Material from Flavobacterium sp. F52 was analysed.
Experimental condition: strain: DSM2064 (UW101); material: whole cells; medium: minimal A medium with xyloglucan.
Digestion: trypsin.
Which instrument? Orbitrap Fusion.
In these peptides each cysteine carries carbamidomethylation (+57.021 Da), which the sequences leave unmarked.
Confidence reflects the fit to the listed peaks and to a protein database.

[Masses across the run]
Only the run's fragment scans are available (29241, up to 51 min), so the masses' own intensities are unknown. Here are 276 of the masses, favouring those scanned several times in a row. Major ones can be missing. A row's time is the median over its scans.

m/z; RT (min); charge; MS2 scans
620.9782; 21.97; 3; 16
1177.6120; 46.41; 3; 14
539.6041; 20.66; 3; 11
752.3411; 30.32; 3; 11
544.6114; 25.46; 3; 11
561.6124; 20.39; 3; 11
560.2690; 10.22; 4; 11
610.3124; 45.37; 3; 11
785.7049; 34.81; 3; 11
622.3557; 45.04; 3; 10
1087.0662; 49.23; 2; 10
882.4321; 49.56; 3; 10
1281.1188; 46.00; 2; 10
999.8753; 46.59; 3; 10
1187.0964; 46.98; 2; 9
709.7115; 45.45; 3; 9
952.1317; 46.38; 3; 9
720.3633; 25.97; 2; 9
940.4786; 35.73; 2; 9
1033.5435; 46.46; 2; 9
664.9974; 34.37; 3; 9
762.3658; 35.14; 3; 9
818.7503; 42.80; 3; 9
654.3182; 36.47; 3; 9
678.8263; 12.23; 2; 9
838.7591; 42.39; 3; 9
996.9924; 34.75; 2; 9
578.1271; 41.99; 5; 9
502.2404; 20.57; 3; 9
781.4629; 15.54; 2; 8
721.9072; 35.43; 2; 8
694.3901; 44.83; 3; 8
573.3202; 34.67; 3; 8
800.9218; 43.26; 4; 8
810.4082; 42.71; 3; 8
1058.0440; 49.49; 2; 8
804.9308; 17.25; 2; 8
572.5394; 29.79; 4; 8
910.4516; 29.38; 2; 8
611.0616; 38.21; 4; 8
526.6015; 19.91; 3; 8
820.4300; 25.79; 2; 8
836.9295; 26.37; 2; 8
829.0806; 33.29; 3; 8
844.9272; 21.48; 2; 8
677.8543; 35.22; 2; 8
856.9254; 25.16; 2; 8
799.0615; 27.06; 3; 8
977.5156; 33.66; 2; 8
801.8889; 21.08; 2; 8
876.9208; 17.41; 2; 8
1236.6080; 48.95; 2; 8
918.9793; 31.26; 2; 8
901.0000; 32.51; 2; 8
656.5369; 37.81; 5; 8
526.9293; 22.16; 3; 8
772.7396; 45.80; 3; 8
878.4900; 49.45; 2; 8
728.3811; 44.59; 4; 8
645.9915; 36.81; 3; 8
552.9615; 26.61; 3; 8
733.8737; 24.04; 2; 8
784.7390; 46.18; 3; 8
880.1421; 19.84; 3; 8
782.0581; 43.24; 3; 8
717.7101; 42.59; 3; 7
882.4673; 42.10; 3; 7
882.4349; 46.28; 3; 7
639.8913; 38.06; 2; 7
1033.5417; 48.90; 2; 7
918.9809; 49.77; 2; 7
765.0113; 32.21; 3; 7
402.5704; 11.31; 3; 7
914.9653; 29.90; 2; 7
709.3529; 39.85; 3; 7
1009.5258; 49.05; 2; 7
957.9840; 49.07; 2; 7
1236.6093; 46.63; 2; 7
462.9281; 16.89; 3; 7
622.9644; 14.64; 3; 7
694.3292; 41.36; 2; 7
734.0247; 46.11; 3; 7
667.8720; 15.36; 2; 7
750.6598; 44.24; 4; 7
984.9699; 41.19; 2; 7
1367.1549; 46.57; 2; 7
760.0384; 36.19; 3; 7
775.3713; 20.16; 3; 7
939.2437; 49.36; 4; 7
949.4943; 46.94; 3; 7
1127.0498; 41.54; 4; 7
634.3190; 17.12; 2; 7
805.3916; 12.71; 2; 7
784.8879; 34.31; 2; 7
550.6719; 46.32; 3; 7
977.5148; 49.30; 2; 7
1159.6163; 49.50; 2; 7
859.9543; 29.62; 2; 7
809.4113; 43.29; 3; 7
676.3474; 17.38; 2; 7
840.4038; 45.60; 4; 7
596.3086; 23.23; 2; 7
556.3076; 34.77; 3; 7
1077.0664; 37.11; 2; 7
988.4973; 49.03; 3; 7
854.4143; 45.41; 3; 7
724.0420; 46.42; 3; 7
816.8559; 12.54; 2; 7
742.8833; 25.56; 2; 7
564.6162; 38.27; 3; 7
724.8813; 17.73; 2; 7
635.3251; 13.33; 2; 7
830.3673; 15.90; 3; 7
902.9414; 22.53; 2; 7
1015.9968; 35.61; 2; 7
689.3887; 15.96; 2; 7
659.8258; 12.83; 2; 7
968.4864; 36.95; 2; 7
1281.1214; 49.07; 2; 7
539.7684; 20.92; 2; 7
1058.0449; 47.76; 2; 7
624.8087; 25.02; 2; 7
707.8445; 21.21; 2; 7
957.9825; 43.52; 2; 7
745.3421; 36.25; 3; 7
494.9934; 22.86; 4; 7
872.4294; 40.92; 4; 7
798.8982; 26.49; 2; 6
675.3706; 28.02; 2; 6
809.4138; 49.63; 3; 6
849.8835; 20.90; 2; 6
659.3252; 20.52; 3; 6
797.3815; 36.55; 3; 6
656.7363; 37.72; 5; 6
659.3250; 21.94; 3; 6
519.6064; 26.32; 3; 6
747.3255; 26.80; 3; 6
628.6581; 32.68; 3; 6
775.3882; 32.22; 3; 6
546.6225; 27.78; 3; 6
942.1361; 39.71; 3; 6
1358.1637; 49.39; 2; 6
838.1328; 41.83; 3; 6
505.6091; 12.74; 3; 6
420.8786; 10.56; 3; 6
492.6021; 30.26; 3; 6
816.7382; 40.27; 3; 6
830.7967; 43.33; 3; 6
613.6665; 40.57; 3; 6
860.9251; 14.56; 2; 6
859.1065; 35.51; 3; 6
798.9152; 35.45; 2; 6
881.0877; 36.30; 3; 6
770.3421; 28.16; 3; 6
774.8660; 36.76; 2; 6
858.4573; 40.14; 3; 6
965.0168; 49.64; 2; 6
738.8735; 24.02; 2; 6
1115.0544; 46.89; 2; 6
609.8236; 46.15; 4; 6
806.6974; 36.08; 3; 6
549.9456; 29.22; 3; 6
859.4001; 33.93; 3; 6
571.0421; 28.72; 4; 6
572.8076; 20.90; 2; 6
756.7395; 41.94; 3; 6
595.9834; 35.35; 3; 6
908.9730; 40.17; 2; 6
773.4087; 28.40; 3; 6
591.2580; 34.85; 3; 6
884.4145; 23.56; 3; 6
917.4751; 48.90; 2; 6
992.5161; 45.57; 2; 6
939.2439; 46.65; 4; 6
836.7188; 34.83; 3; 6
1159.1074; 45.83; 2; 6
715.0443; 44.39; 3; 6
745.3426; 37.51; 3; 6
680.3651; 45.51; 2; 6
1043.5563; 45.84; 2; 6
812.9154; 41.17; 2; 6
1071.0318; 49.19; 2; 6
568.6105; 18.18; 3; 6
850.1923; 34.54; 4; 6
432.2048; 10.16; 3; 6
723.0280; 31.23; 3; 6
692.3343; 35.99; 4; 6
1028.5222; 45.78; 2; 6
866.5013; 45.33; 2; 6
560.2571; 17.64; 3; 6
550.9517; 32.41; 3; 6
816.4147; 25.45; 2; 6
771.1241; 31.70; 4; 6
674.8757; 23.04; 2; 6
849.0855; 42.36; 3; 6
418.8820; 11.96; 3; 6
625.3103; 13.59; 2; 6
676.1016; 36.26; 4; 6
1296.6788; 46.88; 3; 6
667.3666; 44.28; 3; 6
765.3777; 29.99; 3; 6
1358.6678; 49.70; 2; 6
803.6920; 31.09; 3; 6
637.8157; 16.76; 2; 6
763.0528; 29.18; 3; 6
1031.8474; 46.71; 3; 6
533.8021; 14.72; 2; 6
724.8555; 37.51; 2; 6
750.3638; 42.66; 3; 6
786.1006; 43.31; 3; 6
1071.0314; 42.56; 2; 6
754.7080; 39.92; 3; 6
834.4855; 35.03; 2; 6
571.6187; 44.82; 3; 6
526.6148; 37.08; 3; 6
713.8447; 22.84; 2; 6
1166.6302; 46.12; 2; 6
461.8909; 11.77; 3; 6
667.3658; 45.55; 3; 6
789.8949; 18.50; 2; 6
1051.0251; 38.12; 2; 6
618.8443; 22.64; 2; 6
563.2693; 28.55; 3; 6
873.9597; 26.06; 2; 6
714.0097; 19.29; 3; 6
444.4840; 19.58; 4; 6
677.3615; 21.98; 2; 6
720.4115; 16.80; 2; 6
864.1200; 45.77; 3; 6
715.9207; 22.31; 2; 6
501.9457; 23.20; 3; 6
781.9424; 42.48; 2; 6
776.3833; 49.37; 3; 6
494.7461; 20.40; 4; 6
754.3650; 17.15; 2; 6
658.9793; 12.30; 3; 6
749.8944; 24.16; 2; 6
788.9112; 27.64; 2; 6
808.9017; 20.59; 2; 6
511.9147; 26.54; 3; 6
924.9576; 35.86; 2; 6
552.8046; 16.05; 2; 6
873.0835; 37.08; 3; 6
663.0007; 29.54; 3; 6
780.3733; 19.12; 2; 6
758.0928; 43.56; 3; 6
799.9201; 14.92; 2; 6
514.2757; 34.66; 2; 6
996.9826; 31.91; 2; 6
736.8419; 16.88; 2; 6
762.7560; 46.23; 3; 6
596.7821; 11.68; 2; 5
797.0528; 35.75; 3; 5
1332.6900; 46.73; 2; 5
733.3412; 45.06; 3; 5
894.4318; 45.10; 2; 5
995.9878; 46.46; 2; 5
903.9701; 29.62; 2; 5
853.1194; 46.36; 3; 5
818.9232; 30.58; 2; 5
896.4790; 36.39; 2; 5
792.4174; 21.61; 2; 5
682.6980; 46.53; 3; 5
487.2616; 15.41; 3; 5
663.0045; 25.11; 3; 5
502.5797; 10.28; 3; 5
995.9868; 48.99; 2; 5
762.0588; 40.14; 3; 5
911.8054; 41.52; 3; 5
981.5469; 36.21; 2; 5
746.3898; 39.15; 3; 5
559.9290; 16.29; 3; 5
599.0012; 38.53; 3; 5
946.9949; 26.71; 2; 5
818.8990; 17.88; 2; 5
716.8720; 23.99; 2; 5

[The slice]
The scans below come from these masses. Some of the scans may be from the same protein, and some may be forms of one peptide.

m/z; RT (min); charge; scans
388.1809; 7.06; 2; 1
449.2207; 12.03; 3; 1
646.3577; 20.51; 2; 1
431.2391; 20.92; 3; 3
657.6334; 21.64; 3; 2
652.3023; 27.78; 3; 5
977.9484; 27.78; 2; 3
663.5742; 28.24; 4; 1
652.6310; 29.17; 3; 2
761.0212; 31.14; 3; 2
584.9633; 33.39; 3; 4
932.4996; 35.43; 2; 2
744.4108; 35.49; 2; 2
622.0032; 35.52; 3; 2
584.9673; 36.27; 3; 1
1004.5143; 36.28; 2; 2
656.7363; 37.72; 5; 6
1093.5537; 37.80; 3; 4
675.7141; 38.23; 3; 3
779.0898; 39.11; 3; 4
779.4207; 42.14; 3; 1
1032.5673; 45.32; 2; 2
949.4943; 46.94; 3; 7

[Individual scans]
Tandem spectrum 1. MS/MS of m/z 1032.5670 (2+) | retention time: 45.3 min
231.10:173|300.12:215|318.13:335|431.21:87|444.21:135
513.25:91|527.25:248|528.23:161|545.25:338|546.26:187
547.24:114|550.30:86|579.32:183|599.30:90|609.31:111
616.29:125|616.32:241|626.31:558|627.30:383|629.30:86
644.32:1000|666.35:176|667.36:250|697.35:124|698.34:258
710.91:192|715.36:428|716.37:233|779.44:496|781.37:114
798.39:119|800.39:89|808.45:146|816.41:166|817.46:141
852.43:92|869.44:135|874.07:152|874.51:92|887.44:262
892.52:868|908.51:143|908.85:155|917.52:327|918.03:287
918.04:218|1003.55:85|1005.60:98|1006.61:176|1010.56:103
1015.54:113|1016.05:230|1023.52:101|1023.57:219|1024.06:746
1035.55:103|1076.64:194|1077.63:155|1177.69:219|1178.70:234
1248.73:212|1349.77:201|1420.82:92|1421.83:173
Fragment matches: 579.32 y4, 666.35 y5, 779.44 y6, 892.52 y7, 1005.60 y8, 1076.64 y9, 1177.69 y10, 1248.73 y11, 1349.77 y12, 1420.82 y13, 710.91 y13++, 817.46 y15++, 917.52 y17++, 318.13 b3, 431.21 b4, 545.25 b5, 644.32 b6, 715.36 b7, 816.41 b8, 887.44 b9, 874.51 y7-H2O, 808.45 y15-H2O++, 908.51 y17-H2O++, 300.12 b3-H2O, 527.25 b5-H2O, 528.23 b5-NH3, 626.31 b6-H2O, 627.30 b6-NH3, 697.35 b7-H2O, 698.34 b7-NH3, 798.39 b8-H2O, 869.44 b9-H2O, 616.32 a6, 1023.57 p-H2O++, 1024.06 p-NH3++, 444.21 ESLN internal, 1178.70 y10 iso1
Peptide call: TESLNVATATAIILSEFKR (prob. 99%)
Source protein: 23S rRNA (Guanosine-2'-O-)-methyltransferase RlmB (rlmB, A0AAC9D056, Flavobacterium anhuiense)

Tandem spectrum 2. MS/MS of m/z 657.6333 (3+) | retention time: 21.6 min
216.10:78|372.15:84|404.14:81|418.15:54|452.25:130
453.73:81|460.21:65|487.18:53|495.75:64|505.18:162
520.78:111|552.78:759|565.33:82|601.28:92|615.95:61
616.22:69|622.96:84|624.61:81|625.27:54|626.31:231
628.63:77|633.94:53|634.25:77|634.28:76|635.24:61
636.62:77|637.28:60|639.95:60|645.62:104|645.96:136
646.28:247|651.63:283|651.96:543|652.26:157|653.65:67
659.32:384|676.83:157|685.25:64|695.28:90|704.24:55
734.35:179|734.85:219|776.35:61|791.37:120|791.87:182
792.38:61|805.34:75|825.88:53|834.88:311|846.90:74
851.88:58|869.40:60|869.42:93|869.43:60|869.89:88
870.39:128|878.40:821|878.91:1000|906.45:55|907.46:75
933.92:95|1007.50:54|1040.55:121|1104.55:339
Fragment matches: 452.25 y4, 565.33 y5, 906.45 y8, 453.73 y8++, 1007.50 y9, 1104.55 y10, 552.78 y10++, 626.31 y11++, 676.83 y12++, 734.35 y13++, 791.37 y14++, 834.88 y15++, 878.40 y16++, 628.63 y17+++, 1040.55 y10-CH4SO, 520.78 y10-CH4SO++, 825.88 y15-H2O++, 869.40 y16-H2O++, 869.89 y16-NH3++, 933.92 y17-NH3++, 372.15 b4-H2O, 487.18 b5-NH3, 695.28 b13-NH3++, 651.63 p-H2O+++, 651.96 p-NH3+++, 404.14 SSND internal, 418.15 SNDT internal, 734.85 y13++ iso1, 791.87 y14++ iso1, 870.39 y16-NH3++ iso1, 878.91 y16++ iso1
Peptide call: SQSSNDTFPTGM[+15.9949]HIAAYK (prob. 99%)
Source protein: Fumarate hydratase class II (fumC, A0ABY0LU02, Flavobacterium anhuiense)

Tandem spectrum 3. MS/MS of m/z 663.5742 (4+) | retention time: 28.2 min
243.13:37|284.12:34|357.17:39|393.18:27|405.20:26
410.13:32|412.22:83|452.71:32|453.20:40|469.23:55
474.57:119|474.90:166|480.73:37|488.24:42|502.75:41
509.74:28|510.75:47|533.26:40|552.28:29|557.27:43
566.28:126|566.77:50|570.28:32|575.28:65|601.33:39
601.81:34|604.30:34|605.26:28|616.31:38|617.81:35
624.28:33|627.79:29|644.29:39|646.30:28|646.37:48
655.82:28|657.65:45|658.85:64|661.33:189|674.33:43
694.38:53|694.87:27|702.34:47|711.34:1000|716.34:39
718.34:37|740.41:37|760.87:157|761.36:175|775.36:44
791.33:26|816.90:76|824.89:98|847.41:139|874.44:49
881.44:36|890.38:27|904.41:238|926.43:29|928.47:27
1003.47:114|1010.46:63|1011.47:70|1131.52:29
Fragment matches: 405.20 y3, 533.26 y4, 604.30 y5, 661.33 y6, 847.41 y7, 1010.46 y8, 711.34 y12++, 474.57 y12+++, 760.87 y13++, 824.89 y14++, 874.44 y15++, 243.13 b2, 718.34 b6, 775.36 b7, 904.41 b8, 452.71 b8++, 1003.47 b9, 1131.52 b10, 566.28 b10++, 644.29 y6-NH3, 702.34 y12-H2O++, 469.23 b4-NH3, 570.28 b5-NH3, 557.27 b10-H2O++, 655.82 b12-NH3++, 284.12 PAD internal, 357.17 EVQ internal, 575.28 PADKY internal, 761.36 PADKYW internal, 474.90 y12+++ iso1, 1011.47 y8 iso1
Peptide call: IEKDTMGEVQVPADKYWGAQTER (prob. 99%)
Source protein: Fumarate hydratase class II (fumC, A0ABY0LU02, Flavobacterium anhuiense)

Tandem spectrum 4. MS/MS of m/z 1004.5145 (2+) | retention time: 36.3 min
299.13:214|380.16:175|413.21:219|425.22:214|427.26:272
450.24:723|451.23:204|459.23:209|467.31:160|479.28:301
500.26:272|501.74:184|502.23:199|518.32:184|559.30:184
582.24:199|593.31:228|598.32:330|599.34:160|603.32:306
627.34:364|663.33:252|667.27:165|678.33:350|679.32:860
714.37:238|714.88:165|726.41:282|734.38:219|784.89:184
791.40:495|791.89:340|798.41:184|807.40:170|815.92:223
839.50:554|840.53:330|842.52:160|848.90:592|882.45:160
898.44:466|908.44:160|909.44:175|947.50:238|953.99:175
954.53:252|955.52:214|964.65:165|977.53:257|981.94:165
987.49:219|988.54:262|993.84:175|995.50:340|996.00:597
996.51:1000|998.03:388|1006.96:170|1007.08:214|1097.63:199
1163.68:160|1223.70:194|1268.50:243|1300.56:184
Fragment matches: 450.24 y4, 678.33 y6, 791.40 y14++, 848.90 y15++, 898.44 y16++, 427.26 b4, 598.32 b6, 726.41 b7, 839.50 b8, 954.53 b9, 714.37 b13++, 593.31 b11-NH3++, 995.50 p-H2O++, 996.00 p-NH3++, 996.51 p-NH3++ iso1
Peptide call: LVVDGNKIDFTQPMAMTK (prob. 99%)

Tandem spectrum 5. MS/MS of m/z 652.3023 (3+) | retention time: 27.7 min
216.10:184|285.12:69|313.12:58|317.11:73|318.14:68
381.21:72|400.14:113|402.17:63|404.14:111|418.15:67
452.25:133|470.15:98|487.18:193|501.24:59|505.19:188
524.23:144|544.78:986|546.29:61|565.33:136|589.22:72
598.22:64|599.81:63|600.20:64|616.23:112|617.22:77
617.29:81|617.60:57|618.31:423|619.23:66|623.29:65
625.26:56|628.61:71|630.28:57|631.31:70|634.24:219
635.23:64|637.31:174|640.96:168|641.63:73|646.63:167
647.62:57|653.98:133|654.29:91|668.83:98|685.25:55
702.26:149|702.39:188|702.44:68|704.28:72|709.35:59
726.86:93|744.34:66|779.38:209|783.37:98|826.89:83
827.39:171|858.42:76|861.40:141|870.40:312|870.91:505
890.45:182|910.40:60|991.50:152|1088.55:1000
Relative to scan 2, the neutral mass is about 15.99 Da lighter. Recurring here: that scan's y4 and y5. Shifted by that mass, divided by the ion's charge: that scan's y8 to 890.45, y9 to 991.50, y10 to 1088.55, y10++ to 544.78, y11++ to 618.31.
Fragment matches: 381.21 y3, 452.25 y4, 565.33 y5, 702.39 y6, 890.45 y8, 991.50 y9, 1088.55 y10, 544.78 y10++, 618.31 y11++, 668.83 y12++, 783.37 y14++, 826.89 y15++, 870.40 y16++, 623.29 y17+++, 619.23 b6, 861.40 y16-H2O++, 285.12 b3-H2O, 487.18 b5-NH3, 702.26 b7-H2O, 646.63 p-NH3+++, 317.11 SND internal, 404.14 SSND internal, 418.15 SNDT internal, 524.23 PTGMH internal, 637.31 PTGMHI internal, 870.91 y16++ iso1
Peptide call: SQSSNDTFPTGMHIAAYK (prob. 99%)
Source protein: Fumarate hydratase class II (fumC, A0ABY0LU02, Flavobacterium anhuiense)

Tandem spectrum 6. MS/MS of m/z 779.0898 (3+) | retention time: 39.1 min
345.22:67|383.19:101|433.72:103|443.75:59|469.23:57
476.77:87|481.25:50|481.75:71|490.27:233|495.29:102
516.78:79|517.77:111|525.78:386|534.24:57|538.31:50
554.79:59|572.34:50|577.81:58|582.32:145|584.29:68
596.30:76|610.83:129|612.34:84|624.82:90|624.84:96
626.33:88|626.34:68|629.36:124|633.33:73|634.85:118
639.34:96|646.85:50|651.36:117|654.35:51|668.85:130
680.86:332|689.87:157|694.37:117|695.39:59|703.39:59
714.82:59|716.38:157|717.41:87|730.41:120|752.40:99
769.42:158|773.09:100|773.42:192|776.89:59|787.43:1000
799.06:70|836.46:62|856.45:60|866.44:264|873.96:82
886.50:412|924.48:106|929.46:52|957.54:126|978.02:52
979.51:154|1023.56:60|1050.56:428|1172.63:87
Fragment matches: 572.34 y5, 629.36 y6, 730.41 y7, 787.43 y8, 886.50 y9, 443.75 y9++, 957.54 y10, 1172.63 y13, 866.44 b8, 433.72 b8++, 979.51 b9, 490.27 b9++, 1050.56 b10, 525.78 b10++, 582.32 b11++, 610.83 b12++, 639.34 b13++, 689.87 b14++, 612.34 y6-NH3, 769.42 y8-H2O, 577.81 y13-H2O++, 634.85 y14-NH3++, 383.19 b4-NH3, 633.33 b6-NH3, 481.25 b9-H2O++, 481.75 b9-NH3++, 516.78 b10-H2O++, 680.86 b14-H2O++, 716.38 b15-H2O++, 873.96 b19-NH3++, 773.09 p-H2O+++, 773.42 p-NH3+++
Peptide call: NTLAHLSEIALGGTAVGTGLNTPK (prob. 99%)
Source protein: a variant or close relative of Fumarate hydratase class II (fumC, A0ABY0LU02, Flavobacterium anhuiense)

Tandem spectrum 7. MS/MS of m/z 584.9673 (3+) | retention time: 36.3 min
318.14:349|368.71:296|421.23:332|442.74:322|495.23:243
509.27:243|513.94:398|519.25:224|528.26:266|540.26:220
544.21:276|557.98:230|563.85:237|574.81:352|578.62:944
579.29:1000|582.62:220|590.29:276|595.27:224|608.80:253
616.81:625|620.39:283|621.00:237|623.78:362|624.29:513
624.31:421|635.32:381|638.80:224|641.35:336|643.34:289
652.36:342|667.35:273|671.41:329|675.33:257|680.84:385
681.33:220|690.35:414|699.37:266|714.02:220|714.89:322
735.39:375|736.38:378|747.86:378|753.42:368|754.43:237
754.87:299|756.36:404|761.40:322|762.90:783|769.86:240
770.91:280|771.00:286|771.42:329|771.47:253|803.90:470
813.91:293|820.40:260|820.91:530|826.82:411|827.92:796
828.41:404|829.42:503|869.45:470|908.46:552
Fragment matches: -
Peptide call: not identified

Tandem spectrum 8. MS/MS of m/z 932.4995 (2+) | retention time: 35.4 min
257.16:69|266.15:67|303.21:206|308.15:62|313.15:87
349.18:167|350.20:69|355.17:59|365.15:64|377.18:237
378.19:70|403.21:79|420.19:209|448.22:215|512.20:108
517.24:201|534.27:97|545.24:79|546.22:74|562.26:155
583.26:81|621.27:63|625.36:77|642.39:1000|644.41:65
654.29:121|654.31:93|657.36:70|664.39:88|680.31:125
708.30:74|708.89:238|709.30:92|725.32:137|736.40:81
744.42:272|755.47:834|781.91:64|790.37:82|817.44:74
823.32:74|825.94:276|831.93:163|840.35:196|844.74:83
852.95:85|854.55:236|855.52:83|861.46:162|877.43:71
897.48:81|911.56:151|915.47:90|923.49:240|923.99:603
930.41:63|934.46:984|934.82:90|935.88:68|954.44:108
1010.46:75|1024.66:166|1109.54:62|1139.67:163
Fragment matches: 303.21 y2, 642.39 y5, 755.47 y6, 854.55 y7, 911.56 y8, 1024.66 y9, 1139.67 y10, 708.89 y12++, 744.42 y13++, 825.94 y14++, 861.46 y15++, 377.18 b4, 448.22 b5, 562.26 b6, 725.32 b7, 840.35 b8, 1010.46 b10, 1109.54 b11, 625.36 y5-NH3, 817.44 y14-NH3++, 852.95 y15-NH3++, 545.24 b6-NH3, 708.30 b7-NH3, 823.32 b8-NH3, 349.18 a4, 534.27 a6, 923.49 p-H2O++, 923.99 p-NH3++, 420.19 AYAN internal
Peptide call: AAAYANYDLGVLPIEKR (prob. 99%)
Source protein: Fumarate hydratase class II (fumC, A0ABY0LU02, Flavobacterium anhuiense)

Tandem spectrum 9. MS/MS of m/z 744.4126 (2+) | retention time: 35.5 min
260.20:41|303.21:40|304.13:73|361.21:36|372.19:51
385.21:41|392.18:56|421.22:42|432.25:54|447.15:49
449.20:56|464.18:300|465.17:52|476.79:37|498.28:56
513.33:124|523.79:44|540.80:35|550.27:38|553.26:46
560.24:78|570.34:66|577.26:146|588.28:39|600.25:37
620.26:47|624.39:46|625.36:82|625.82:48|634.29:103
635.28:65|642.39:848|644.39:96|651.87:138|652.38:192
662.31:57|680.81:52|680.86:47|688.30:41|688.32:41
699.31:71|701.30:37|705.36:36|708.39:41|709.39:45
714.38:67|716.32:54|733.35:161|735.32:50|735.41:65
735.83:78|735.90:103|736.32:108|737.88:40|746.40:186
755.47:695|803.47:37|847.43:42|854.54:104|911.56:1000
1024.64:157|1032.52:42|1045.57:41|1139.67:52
Against scan 8, the neutral mass is about 376.17 Da lighter. The peaks in common include that scan's y2, y5, y6, y7, y8, y9 and y10. Shifted by that mass: scan 8's b8 to 464.18 (b4 here), b10 to 634.29 (b6 here), b11 to 733.35 (b7 here).
Fragment matches: 303.21 y2, 432.25 y3, 642.39 y5, 755.47 y6, 854.54 y7, 911.56 y8, 1024.64 y9, 1139.67 y10, 570.34 y10++, 651.87 y11++, 464.18 b4, 577.26 b5, 634.29 b6, 733.35 b7, 624.39 y5-H2O, 625.36 y5-NH3, 447.15 b4-NH3, 560.24 b5-NH3, 716.32 b7-NH3, 735.41 p-H2O++, 735.90 p-NH3++, 392.18 YDL internal, 449.20 YDLG internal, 652.38 y11++ iso1
Peptide call: ANYDLGVLPIEKR (prob. 99%)
Source protein: Fumarate hydratase class II (fumC, A0ABY0LU02, Flavobacterium anhuiense)

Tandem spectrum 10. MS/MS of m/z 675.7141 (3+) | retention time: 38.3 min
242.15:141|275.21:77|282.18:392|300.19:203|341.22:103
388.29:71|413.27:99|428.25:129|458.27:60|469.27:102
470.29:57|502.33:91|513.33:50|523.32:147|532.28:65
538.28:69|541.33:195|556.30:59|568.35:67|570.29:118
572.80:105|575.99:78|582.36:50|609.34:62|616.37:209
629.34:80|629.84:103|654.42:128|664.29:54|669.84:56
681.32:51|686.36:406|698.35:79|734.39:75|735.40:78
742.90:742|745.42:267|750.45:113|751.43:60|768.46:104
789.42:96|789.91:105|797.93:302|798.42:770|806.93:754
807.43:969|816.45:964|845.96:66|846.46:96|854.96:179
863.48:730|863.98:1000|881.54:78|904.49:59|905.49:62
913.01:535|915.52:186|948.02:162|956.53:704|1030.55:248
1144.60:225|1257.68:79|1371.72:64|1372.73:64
Fragment matches: 275.21 y2, 388.29 y3, 502.33 y4, 616.37 y5, 745.42 y6, 816.45 y7, 915.52 y8, 458.27 y8++, 1030.55 y9, 1144.60 y10, 572.80 y10++, 1257.68 y11, 629.34 y11++, 1371.72 y12, 686.36 y12++, 742.90 y13++, 806.93 y14++, 863.48 y15++, 575.99 y15+++, 913.01 y16++, 956.53 y17++, 300.19 b3, 413.27 b4, 541.33 b5, 654.42 b6, 768.46 b7, 881.54 b8, 734.39 y13-NH3++, 797.93 y14-H2O++, 798.42 y14-NH3++, 854.96 y15-NH3++, 904.49 y16-NH3++, 948.02 y17-NH3++, 282.18 b3-H2O, 523.32 b5-H2O, 750.45 b7-H2O, 751.43 b7-NH3, 242.15 IQ internal, 341.22 VIQ internal, 428.25 SVIQ internal, 469.27 IQLN internal, 629.84 y11++ iso1, 807.43 y14++ iso1, 863.98 y15++ iso1, 1372.73 y12 iso1
Peptide call: ISVIQLNLNDVAENNLKK (prob. 99%)
Source protein: N-carbamoylputrescine amidase (SAMN02927916_2465, A0ABY0LRG4, Flavobacterium anhuiense)

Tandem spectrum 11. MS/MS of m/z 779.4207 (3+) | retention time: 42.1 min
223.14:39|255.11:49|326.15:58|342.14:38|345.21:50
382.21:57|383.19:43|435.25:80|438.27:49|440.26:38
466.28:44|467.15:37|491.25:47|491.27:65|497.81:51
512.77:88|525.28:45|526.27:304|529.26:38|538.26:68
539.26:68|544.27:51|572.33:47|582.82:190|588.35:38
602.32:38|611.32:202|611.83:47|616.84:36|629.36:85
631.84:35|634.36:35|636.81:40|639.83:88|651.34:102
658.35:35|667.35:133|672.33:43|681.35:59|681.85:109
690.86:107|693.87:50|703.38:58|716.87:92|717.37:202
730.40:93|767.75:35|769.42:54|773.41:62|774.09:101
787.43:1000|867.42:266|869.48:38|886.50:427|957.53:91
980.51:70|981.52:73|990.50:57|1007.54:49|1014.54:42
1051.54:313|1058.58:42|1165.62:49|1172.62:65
Compared with scan 6, this peptide measures about 0.99 Da heavier. Recurring here: that scan's y5, y6, y7, y8, y9, y10 and y13. Shifted by that mass, divided by the ion's charge: scan 6's b8 to 867.42, b9 to 980.51, b10 to 1051.54, b10++ to 526.27, b11++ to 582.82.
Fragment matches: 345.21 y3, 572.33 y5, 629.36 y6, 730.40 y7, 787.43 y8, 886.50 y9, 957.53 y10, 1058.58 y11, 1172.62 y13, 538.26 b5, 651.34 b6, 867.42 b8, 980.51 b9, 1051.54 b10, 526.27 b10++, 582.82 b11++, 611.32 b12++, 639.83 b13++, 769.42 y8-H2O, 869.48 y9-NH3, 435.25 y9-NH3++, 634.36 y14-H2O++, 383.19 b4-H2O, 602.32 b12-H2O++, 681.35 b14-H2O++, 681.85 b14-NH3++, 716.87 b15-H2O++, 717.37 b15-NH3++, 773.41 p-H2O+++, 981.52 b9 iso1
Peptide call: N[+0.9840]TLAHLSEIALGGTAVGTGLNTPK (prob. 95%)
Source protein: a variant or close relative of Fumarate hydratase class II (fumC, A0ABY0LU02, Flavobacterium anhuiense)

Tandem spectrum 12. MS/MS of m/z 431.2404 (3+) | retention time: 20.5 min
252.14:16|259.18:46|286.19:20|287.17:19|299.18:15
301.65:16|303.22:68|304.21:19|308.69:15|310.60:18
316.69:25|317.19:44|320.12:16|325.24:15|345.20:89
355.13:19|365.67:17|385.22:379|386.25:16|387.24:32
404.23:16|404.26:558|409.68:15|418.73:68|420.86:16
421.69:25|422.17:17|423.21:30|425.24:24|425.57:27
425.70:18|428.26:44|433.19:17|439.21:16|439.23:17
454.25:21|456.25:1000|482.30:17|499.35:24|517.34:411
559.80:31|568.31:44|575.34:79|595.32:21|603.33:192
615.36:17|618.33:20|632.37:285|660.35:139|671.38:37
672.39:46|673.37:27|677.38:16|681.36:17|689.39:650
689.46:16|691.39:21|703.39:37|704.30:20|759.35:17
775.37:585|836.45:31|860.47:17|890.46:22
Fragment matches: 303.22 y2, 404.26 y3, 517.34 y4, 259.18 y4++, 632.37 y5, 316.69 y5++, 689.39 y6, 345.20 y6++, 836.45 y7, 418.73 y7++, 454.25 y8++, 568.31 y10++, 385.22 b3, 456.25 b4, 603.33 b5, 660.35 b6, 775.37 b7, 286.19 y2-NH3, 386.25 y3-H2O, 387.24 y3-NH3, 671.38 y6-H2O, 890.46 y8-NH3, 559.80 y10-NH3++, 439.23 b4-NH3, 428.26 a4, 425.24 p-H2O+++, 425.57 p-NH3+++
Peptide call: RIDAFGDITKR (prob. 99%)
Source protein: N-carbamoylputrescine amidase (SAMN02927916_2465, A0ABY0LRG4, Flavobacterium anhuiense)

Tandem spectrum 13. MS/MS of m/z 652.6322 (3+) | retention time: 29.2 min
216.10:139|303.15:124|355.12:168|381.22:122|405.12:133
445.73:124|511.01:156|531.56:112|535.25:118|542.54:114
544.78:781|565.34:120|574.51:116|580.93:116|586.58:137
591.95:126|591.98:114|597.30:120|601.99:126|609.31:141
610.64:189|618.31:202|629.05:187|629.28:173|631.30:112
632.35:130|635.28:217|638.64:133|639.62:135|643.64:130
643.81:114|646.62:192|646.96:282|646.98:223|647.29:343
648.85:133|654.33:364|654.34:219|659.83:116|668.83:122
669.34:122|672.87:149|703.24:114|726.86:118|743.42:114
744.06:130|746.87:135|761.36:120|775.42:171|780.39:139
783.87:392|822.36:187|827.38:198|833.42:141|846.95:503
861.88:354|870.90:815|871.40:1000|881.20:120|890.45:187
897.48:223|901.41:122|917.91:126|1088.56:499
Relative to scan 5, this peptide measures about 0.99 Da heavier. Recurring here: scan 5's y3, y5, y8, y10, y10++, y11++ and y12++. Moved by the same mass, divided by the ion's charge: scan 5's y14++ to 783.87, y15++ to 827.38, y16++ to 870.90.
Fragment matches: 381.22 y3, 565.34 y5, 833.42 y7, 890.45 y8, 445.73 y8++, 1088.56 y10, 544.78 y10++, 618.31 y11++, 668.83 y12++, 783.87 y14++, 827.38 y15++, 870.90 y16++, 580.93 y16+++, 216.10 b2, 609.31 y11-H2O++, 659.83 y12-H2O++, 861.88 y16-H2O++, 703.24 b7-H2O, 646.62 p-H2O+++, 646.96 p-NH3+++, 871.40 y16++ iso1
Peptide call: SQSSN[+0.9840]DTFPTGMHIAAYK (prob. 90%)
Source protein: Fumarate hydratase class II (fumC, A0ABY0LU02, Flavobacterium anhuiense)

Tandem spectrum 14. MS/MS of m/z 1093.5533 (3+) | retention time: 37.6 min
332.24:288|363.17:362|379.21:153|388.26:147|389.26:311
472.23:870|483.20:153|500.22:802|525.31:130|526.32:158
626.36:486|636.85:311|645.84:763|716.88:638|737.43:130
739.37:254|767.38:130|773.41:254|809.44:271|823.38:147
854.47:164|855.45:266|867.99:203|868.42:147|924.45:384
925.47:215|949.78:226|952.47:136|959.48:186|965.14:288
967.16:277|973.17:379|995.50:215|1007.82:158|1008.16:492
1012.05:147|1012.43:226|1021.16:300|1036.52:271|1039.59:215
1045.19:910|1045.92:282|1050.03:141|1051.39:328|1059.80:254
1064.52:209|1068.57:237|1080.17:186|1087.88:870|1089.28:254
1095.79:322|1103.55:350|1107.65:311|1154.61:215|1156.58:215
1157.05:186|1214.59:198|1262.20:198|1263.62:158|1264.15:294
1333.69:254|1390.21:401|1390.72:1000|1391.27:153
Fragment matches: 388.26 y4, 525.31 y5, 626.36 y6, 854.47 y8, 645.84 y12++, 716.88 y14++, 1390.21 y26++, 363.17 b3, 500.22 b4, 767.38 b13++, 959.48 b17++, 1156.58 b21++, 636.85 y12-H2O++, 483.20 b4-NH3, 823.38 b14-NH3++, 472.23 a4, 1087.88 p-NH3+++, 379.21 HGAL internal, 1390.72 y26++ iso1
Peptide call: FTNHPFVTAENKFEALAAHDAIVETHGALK (prob. 90%)
Source protein: Fumarate hydratase class II (fumC, A0ABY0LU02, Flavobacterium anhuiense)

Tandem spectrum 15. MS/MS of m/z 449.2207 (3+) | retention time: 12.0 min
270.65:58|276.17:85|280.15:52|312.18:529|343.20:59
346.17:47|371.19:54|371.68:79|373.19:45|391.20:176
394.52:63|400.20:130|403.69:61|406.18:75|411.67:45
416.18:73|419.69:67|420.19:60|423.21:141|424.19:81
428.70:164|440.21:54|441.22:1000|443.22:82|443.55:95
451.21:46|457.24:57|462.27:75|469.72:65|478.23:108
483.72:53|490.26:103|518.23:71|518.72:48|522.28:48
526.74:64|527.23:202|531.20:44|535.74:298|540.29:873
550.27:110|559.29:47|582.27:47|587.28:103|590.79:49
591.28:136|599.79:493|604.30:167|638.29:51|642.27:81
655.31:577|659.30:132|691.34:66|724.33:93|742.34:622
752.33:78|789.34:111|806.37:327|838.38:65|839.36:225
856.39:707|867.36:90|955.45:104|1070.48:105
Fragment matches: 691.34 y6, 346.17 y6++, 806.37 y7, 403.69 y7++, 599.79 y10++, 400.20 y10+++, 540.29 b4, 270.65 b4++, 655.31 b5, 789.34 y7-NH3, 590.79 y10-H2O++, 591.28 y10-NH3++, 522.28 b4-H2O, 638.29 b5-NH3, 443.22 p-H2O+++, 443.55 p-NH3+++
Peptide call: FYKTDCSIPSK (prob. 50%)
Source protein: Right handed beta helix domain-containing protein (FLACOL_01478, A0A2N9PAX1, Flavobacterium columnare), if the peptide is right

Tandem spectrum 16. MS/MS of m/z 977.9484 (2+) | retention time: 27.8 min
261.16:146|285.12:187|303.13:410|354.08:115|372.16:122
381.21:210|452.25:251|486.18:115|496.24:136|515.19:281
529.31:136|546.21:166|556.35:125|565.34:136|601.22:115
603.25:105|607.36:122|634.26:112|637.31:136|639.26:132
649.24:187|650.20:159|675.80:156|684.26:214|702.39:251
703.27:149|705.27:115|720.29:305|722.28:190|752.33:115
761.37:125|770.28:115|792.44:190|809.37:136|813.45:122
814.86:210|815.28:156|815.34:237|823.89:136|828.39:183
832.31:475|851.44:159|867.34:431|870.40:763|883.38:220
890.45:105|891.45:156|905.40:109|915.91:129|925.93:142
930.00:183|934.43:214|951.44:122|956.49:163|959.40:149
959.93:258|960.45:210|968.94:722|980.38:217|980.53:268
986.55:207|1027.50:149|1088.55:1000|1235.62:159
Same neutral mass as scan 5, in a different charge state and at about the same time. Recurring here: scan 5's y3, y4, y5, y6, y8, y10 and y16++.
Fragment matches: 381.21 y3, 452.25 y4, 565.34 y5, 702.39 y6, 890.45 y8, 1088.55 y10, 1235.62 y11, 870.40 y16++, 934.43 y17++, 303.13 b3, 867.34 b8, 752.33 b14++, 925.93 y17-NH3++, 285.12 b3-H2O, 372.16 b4-H2O, 601.22 b6-H2O, 814.86 b16-NH3++, 968.94 p-H2O++
Peptide call: SQSSNDTFPTGMHIAAYK (prob. 99%)
Source protein: Fumarate hydratase class II (fumC, A0ABY0LU02, Flavobacterium anhuiense)

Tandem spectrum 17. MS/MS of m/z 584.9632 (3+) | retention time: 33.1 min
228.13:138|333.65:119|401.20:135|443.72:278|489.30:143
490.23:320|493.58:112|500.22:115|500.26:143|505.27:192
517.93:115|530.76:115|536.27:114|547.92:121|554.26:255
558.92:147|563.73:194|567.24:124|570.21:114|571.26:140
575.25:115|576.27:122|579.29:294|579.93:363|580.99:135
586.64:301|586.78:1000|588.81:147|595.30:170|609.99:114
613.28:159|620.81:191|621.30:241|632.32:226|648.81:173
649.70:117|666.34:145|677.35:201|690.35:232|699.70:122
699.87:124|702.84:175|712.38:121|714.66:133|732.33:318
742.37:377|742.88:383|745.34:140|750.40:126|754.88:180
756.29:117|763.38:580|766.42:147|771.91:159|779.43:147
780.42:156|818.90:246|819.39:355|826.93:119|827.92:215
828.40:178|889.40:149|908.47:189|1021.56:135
Fragment matches: 666.34 y5, 779.43 y6, 908.47 y7, 1021.56 y8, 632.32 y10++, 763.38 y12++, 228.13 b2, 490.23 b4, 732.33 b6, 818.90 y13-NH3++, 579.29 p-NH3+++, 819.39 y13-NH3++ iso1
Peptide call: VQFDNQIEIEFDKK (prob. 90%)

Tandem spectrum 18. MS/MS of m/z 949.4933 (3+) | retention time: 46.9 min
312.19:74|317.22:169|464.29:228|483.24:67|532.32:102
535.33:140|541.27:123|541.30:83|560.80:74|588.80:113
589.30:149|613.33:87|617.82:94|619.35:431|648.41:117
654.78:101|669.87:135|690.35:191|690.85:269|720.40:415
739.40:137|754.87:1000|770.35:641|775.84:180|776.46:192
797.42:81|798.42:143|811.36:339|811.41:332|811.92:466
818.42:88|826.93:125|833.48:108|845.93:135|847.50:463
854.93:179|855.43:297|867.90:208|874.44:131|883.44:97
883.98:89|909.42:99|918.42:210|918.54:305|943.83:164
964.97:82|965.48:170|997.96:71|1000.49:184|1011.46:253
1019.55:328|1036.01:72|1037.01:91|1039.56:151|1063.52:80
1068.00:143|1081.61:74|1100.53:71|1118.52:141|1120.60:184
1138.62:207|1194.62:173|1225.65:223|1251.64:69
Fragment matches: 317.22 y3, 464.29 y4, 535.33 y5, 648.41 y6, 776.46 y7, 847.50 y8, 918.54 y9, 1081.61 y10, 541.30 y10++, 1138.62 y11, 1225.65 y12, 613.33 y12++, 669.87 y13++, 798.42 y15++, 826.93 y16++, 483.24 b4, 770.35 b7, 541.27 b10++, 1194.62 b11, 1251.64 b12, 690.35 b13++, 754.87 b14++, 811.41 b15++, 854.93 b16++, 883.44 b17++, 964.97 b18++, 1000.49 b19++, 1036.01 b20++, 818.42 y16-NH3++, 1063.52 b10-H2O, 588.80 b11-H2O++, 845.93 b16-H2O++, 874.44 b17-H2O++, 312.19 TPL internal, 589.30 b11-H2O++ iso1, 690.85 b13++ iso1, 811.92 b15++ iso1, 855.43 b16++ iso1, 965.48 b18++ iso1
Peptide call: THLMDATPLTLGQEISGYAAQLAFGLK (prob. 99%)
Source protein: Fumarate hydratase class II (fumC, A0ABY0LU02, Flavobacterium anhuiense)

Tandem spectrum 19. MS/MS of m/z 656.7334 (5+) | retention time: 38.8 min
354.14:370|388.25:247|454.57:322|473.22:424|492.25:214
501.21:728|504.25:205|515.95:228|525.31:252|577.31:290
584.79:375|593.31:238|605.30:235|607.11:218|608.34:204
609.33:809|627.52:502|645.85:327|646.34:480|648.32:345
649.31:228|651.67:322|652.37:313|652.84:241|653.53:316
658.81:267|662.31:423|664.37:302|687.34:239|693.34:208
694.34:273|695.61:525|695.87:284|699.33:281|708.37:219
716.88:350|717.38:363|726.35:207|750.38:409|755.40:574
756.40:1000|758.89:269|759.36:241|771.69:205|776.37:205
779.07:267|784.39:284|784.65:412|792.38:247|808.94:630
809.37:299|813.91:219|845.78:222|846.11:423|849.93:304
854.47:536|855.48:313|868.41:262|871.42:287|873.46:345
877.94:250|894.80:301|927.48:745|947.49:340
Compared with scan 14, the neutral mass is about 0.99 Da heavier. Shared peaks include scan 14's y4, y5, y8, y12++ and y14++. Shifted by that mass: scan 14's b4 to 501.21.
Fragment matches: 388.25 y4, 525.31 y5, 755.40 y7, 854.47 y8, 577.31 y11++, 645.85 y12++, 454.57 y13+++, 716.88 y14++, 515.95 y15+++, 808.94 y16++, 873.46 y17++, 779.07 y22+++, 845.78 y24+++, 894.80 y25+++, 501.21 b4, 473.22 b8++, 694.34 b12++, 771.69 b21+++, 608.34 y6-H2O, 609.33 y6-NH3, 708.37 y14-NH3++, 759.36 b13-NH3++, 354.14 TN[+0.9840]H internal
Peptide call: FTN[+0.9840]HPFVTAENKFEALAAHDAIVETHGALK (prob. 90%)
Source protein: Fumarate hydratase class II (fumC, A0ABY0LU02, Flavobacterium anhuiense)

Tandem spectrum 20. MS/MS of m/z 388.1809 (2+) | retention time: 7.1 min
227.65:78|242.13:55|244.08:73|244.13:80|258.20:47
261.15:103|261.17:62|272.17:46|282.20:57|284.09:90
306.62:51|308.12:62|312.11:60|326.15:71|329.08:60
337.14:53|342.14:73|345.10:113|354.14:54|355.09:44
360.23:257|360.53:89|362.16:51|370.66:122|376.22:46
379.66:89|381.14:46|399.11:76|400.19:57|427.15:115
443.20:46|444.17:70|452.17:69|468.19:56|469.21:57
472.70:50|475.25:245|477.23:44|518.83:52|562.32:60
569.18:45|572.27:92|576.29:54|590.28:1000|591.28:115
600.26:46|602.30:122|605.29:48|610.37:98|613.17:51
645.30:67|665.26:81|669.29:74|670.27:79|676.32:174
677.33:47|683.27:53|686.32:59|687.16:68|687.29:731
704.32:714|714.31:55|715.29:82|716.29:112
Fragment matches: 261.15 y2, 360.23 y3, 475.25 y4, 590.28 y5, 704.32 y6, 572.27 y5-H2O, 686.32 y6-H2O, 687.29 y6-NH3, 284.09 b3-NH3, 399.11 b4-NH3, 444.17 NDDV internal
Peptide call: ANDDVNK (prob. 99%)
Source protein: Fumarate hydratase class II (fumC, A0ABY0LU02, Flavobacterium anhuiense)

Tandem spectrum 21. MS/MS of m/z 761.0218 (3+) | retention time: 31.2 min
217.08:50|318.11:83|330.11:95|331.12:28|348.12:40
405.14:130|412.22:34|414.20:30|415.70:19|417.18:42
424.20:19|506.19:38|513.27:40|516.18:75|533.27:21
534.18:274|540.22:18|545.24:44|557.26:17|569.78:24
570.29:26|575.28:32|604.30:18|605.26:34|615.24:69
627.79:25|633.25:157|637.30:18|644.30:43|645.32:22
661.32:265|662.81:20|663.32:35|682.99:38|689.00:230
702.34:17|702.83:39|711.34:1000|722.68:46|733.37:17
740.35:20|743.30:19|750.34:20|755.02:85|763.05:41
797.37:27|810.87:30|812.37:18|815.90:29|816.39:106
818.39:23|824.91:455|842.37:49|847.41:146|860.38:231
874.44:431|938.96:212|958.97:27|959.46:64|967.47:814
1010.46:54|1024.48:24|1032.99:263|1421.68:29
Relative to scan 3, this peptide measures about 370.22 Da lighter. Shared peaks include scan 3's y4, y5, y6, y7, y8, y12++, y14++ and y15++. Moved by the same mass: scan 3's b6 to 348.12 (b3 here), b7 to 405.14 (b4 here), b8 to 534.18 (b5 here), b9 to 633.25 (b6 here).
Fragment matches: 533.27 y4, 604.30 y5, 661.32 y6, 847.41 y7, 424.20 y7++, 1010.46 y8, 569.78 y9++, 662.81 y11++, 1421.68 y12, 711.34 y12++, 824.91 y14++, 874.44 y15++, 938.96 y16++, 967.47 y17++, 645.32 y17+++, 1032.99 y18++, 689.00 y18+++, 722.68 y19+++, 217.08 b2, 348.12 b3, 405.14 b4, 534.18 b5, 633.25 b6, 860.38 b8, 810.87 b14++, 644.30 y6-NH3, 415.70 y7-NH3++, 702.34 y12-H2O++, 702.83 y12-NH3++, 815.90 y14-H2O++, 816.39 y14-NH3++, 958.97 y17-NH3++, 1024.48 y18-NH3++, 330.11 b3-H2O, 516.18 b5-H2O, 615.24 b6-H2O, 743.30 b7-H2O, 842.37 b8-H2O, 627.79 b12-NH3++, 506.19 a5, 605.26 a6, 755.02 p-H2O+++, 318.11 MGE internal, 412.22 PADK internal, 414.20 GEVQ internal, 417.18 MGEV internal, 575.28 PADKY internal, 570.29 y9++ iso1
Peptide call: DTMGEVQVPADKYWGAQTER (prob. 99%)
Source protein: Fumarate hydratase class II (fumC, A0ABY0LU02, Flavobacterium anhuiense)

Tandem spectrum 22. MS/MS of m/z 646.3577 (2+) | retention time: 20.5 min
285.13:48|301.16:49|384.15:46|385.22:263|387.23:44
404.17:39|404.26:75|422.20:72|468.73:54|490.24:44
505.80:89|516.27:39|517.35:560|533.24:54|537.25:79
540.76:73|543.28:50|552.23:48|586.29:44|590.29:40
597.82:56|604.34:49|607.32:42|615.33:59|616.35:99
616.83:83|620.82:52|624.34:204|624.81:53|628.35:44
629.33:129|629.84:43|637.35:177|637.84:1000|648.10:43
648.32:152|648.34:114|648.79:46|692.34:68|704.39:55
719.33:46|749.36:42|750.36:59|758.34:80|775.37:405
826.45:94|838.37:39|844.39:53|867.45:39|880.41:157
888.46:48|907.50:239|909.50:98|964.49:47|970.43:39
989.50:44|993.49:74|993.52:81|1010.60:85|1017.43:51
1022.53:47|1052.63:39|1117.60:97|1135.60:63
Same neutral mass as scan 12, at another charge and at about the same time. Shared peaks include that scan's b3, b7, y3 and y4.
Fragment matches: 404.26 y3, 517.35 y4, 907.50 y8, 1022.53 y9, 1135.60 y10, 385.22 b3, 775.37 b7, 888.46 b8, 989.50 b9, 1117.60 b10, 387.23 y3-NH3, 586.29 b5-NH3, 758.34 b7-NH3, 637.35 p-H2O++, 637.84 p-NH3++
Peptide call: RIDAFGDITKR (prob. 99%)
Source protein: N-carbamoylputrescine amidase (SAMN02927916_2465, A0ABY0LRG4, Flavobacterium anhuiense)

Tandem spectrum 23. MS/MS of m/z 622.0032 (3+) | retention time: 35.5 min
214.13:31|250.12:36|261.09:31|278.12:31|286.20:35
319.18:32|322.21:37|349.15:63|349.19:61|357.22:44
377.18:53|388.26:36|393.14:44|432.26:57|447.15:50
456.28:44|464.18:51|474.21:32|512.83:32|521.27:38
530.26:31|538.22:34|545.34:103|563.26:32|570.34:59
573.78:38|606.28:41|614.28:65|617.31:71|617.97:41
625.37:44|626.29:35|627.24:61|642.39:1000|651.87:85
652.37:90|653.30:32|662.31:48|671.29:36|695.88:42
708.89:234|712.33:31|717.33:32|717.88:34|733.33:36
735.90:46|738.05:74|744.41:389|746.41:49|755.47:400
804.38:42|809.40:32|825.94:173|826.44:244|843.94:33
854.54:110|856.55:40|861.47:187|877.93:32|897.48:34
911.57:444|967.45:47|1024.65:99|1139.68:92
The same neutral mass as scan 8, in a different charge state and at about the same time. Recurring here: that scan's y7, y8, y9, y10, y12++, y13++, y14++ and y15++.
Fragment matches: 432.26 y3, 545.34 y4, 642.39 y5, 755.47 y6, 854.54 y7, 911.57 y8, 456.28 y8++, 1024.65 y9, 512.83 y9++, 1139.68 y10, 570.34 y10++, 651.87 y11++, 708.89 y12++, 744.41 y13++, 825.94 y14++, 861.47 y15++, 377.18 b4, 625.37 y5-NH3, 735.90 y13-NH3++, 349.19 a4, 349.15 YAN internal, 393.14 NYD internal, 464.18 ANYD internal, 652.37 y11++ iso1, 826.44 y14++ iso1
Peptide call: AAAYANYDLGVLPIEKR (prob. 99%)
Source protein: Fumarate hydratase class II (fumC, A0ABY0LU02, Flavobacterium anhuiense)

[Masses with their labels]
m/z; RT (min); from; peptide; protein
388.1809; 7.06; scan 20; ANDDVNK; fumC
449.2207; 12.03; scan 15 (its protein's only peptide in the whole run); FYKTDCSIPSK (uncertain); Right handed beta helix domain-containing protein (A0A2N9PAX1), if the peptide is right (rests on one peptide)
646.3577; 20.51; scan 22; RIDAFGDITKR; N-carbamoylputrescine amidase (A0ABY0LRG4)
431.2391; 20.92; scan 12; RIDAFGDITKR; N-carbamoylputrescine amidase (A0ABY0LRG4)
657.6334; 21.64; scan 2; SQSSNDTFPTGM[+15.9949]HIAAYK; fumC
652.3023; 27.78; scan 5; SQSSNDTFPTGMHIAAYK; fumC
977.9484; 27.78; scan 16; SQSSNDTFPTGMHIAAYK; fumC
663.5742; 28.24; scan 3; IEKDTMGEVQVPADKYWGAQTER; fumC
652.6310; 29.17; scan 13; SQSSN[+0.9840]DTFPTGMHIAAYK; fumC
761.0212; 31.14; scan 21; DTMGEVQVPADKYWGAQTER; fumC
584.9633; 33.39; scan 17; VQFDNQIEIEFDKK; -
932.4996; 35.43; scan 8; AAAYANYDLGVLPIEKR; fumC
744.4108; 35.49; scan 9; ANYDLGVLPIEKR; fumC
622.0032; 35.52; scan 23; AAAYANYDLGVLPIEKR; fumC
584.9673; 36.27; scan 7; not assigned; -
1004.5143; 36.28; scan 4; LVVDGNKIDFTQPMAMTK; -
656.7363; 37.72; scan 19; FTN[+0.9840]HPFVTAENKFEALAAHDAIVETHGALK; fumC
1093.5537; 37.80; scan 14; FTNHPFVTAENKFEALAAHDAIVETHGALK; fumC
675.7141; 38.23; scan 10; ISVIQLNLNDVAENNLKK; N-carbamoylputrescine amidase (A0ABY0LRG4)
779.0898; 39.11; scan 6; NTLAHLSEIALGGTAVGTGLNTPK; a variant or close relative of fumC
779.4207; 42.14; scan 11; N[+0.9840]TLAHLSEIALGGTAVGTGLNTPK; a variant or close relative of fumC
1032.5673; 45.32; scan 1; TESLNVATATAIILSEFKR; rlmB
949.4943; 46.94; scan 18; THLMDATPLTLGQEISGYAAQLAFGLK; fumC

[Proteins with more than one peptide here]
- Scans 2, 3, 5, 6, 8, 9, 11, 13, 14, 16, 18, 19, 20, 21 and 23: 9 peptides of Fumarate hydratase class II (fumC, A0ABY0LU02, Flavobacterium anhuiense) or of its close relatives.
- Scans 10, 12 and 22: 2 peptides of N-carbamoylputrescine amidase (SAMN02927916_2465, A0ABY0LRG4, Flavobacterium anhuiense). These scans cover residues 15-32 and 289-299 of its 303 residues.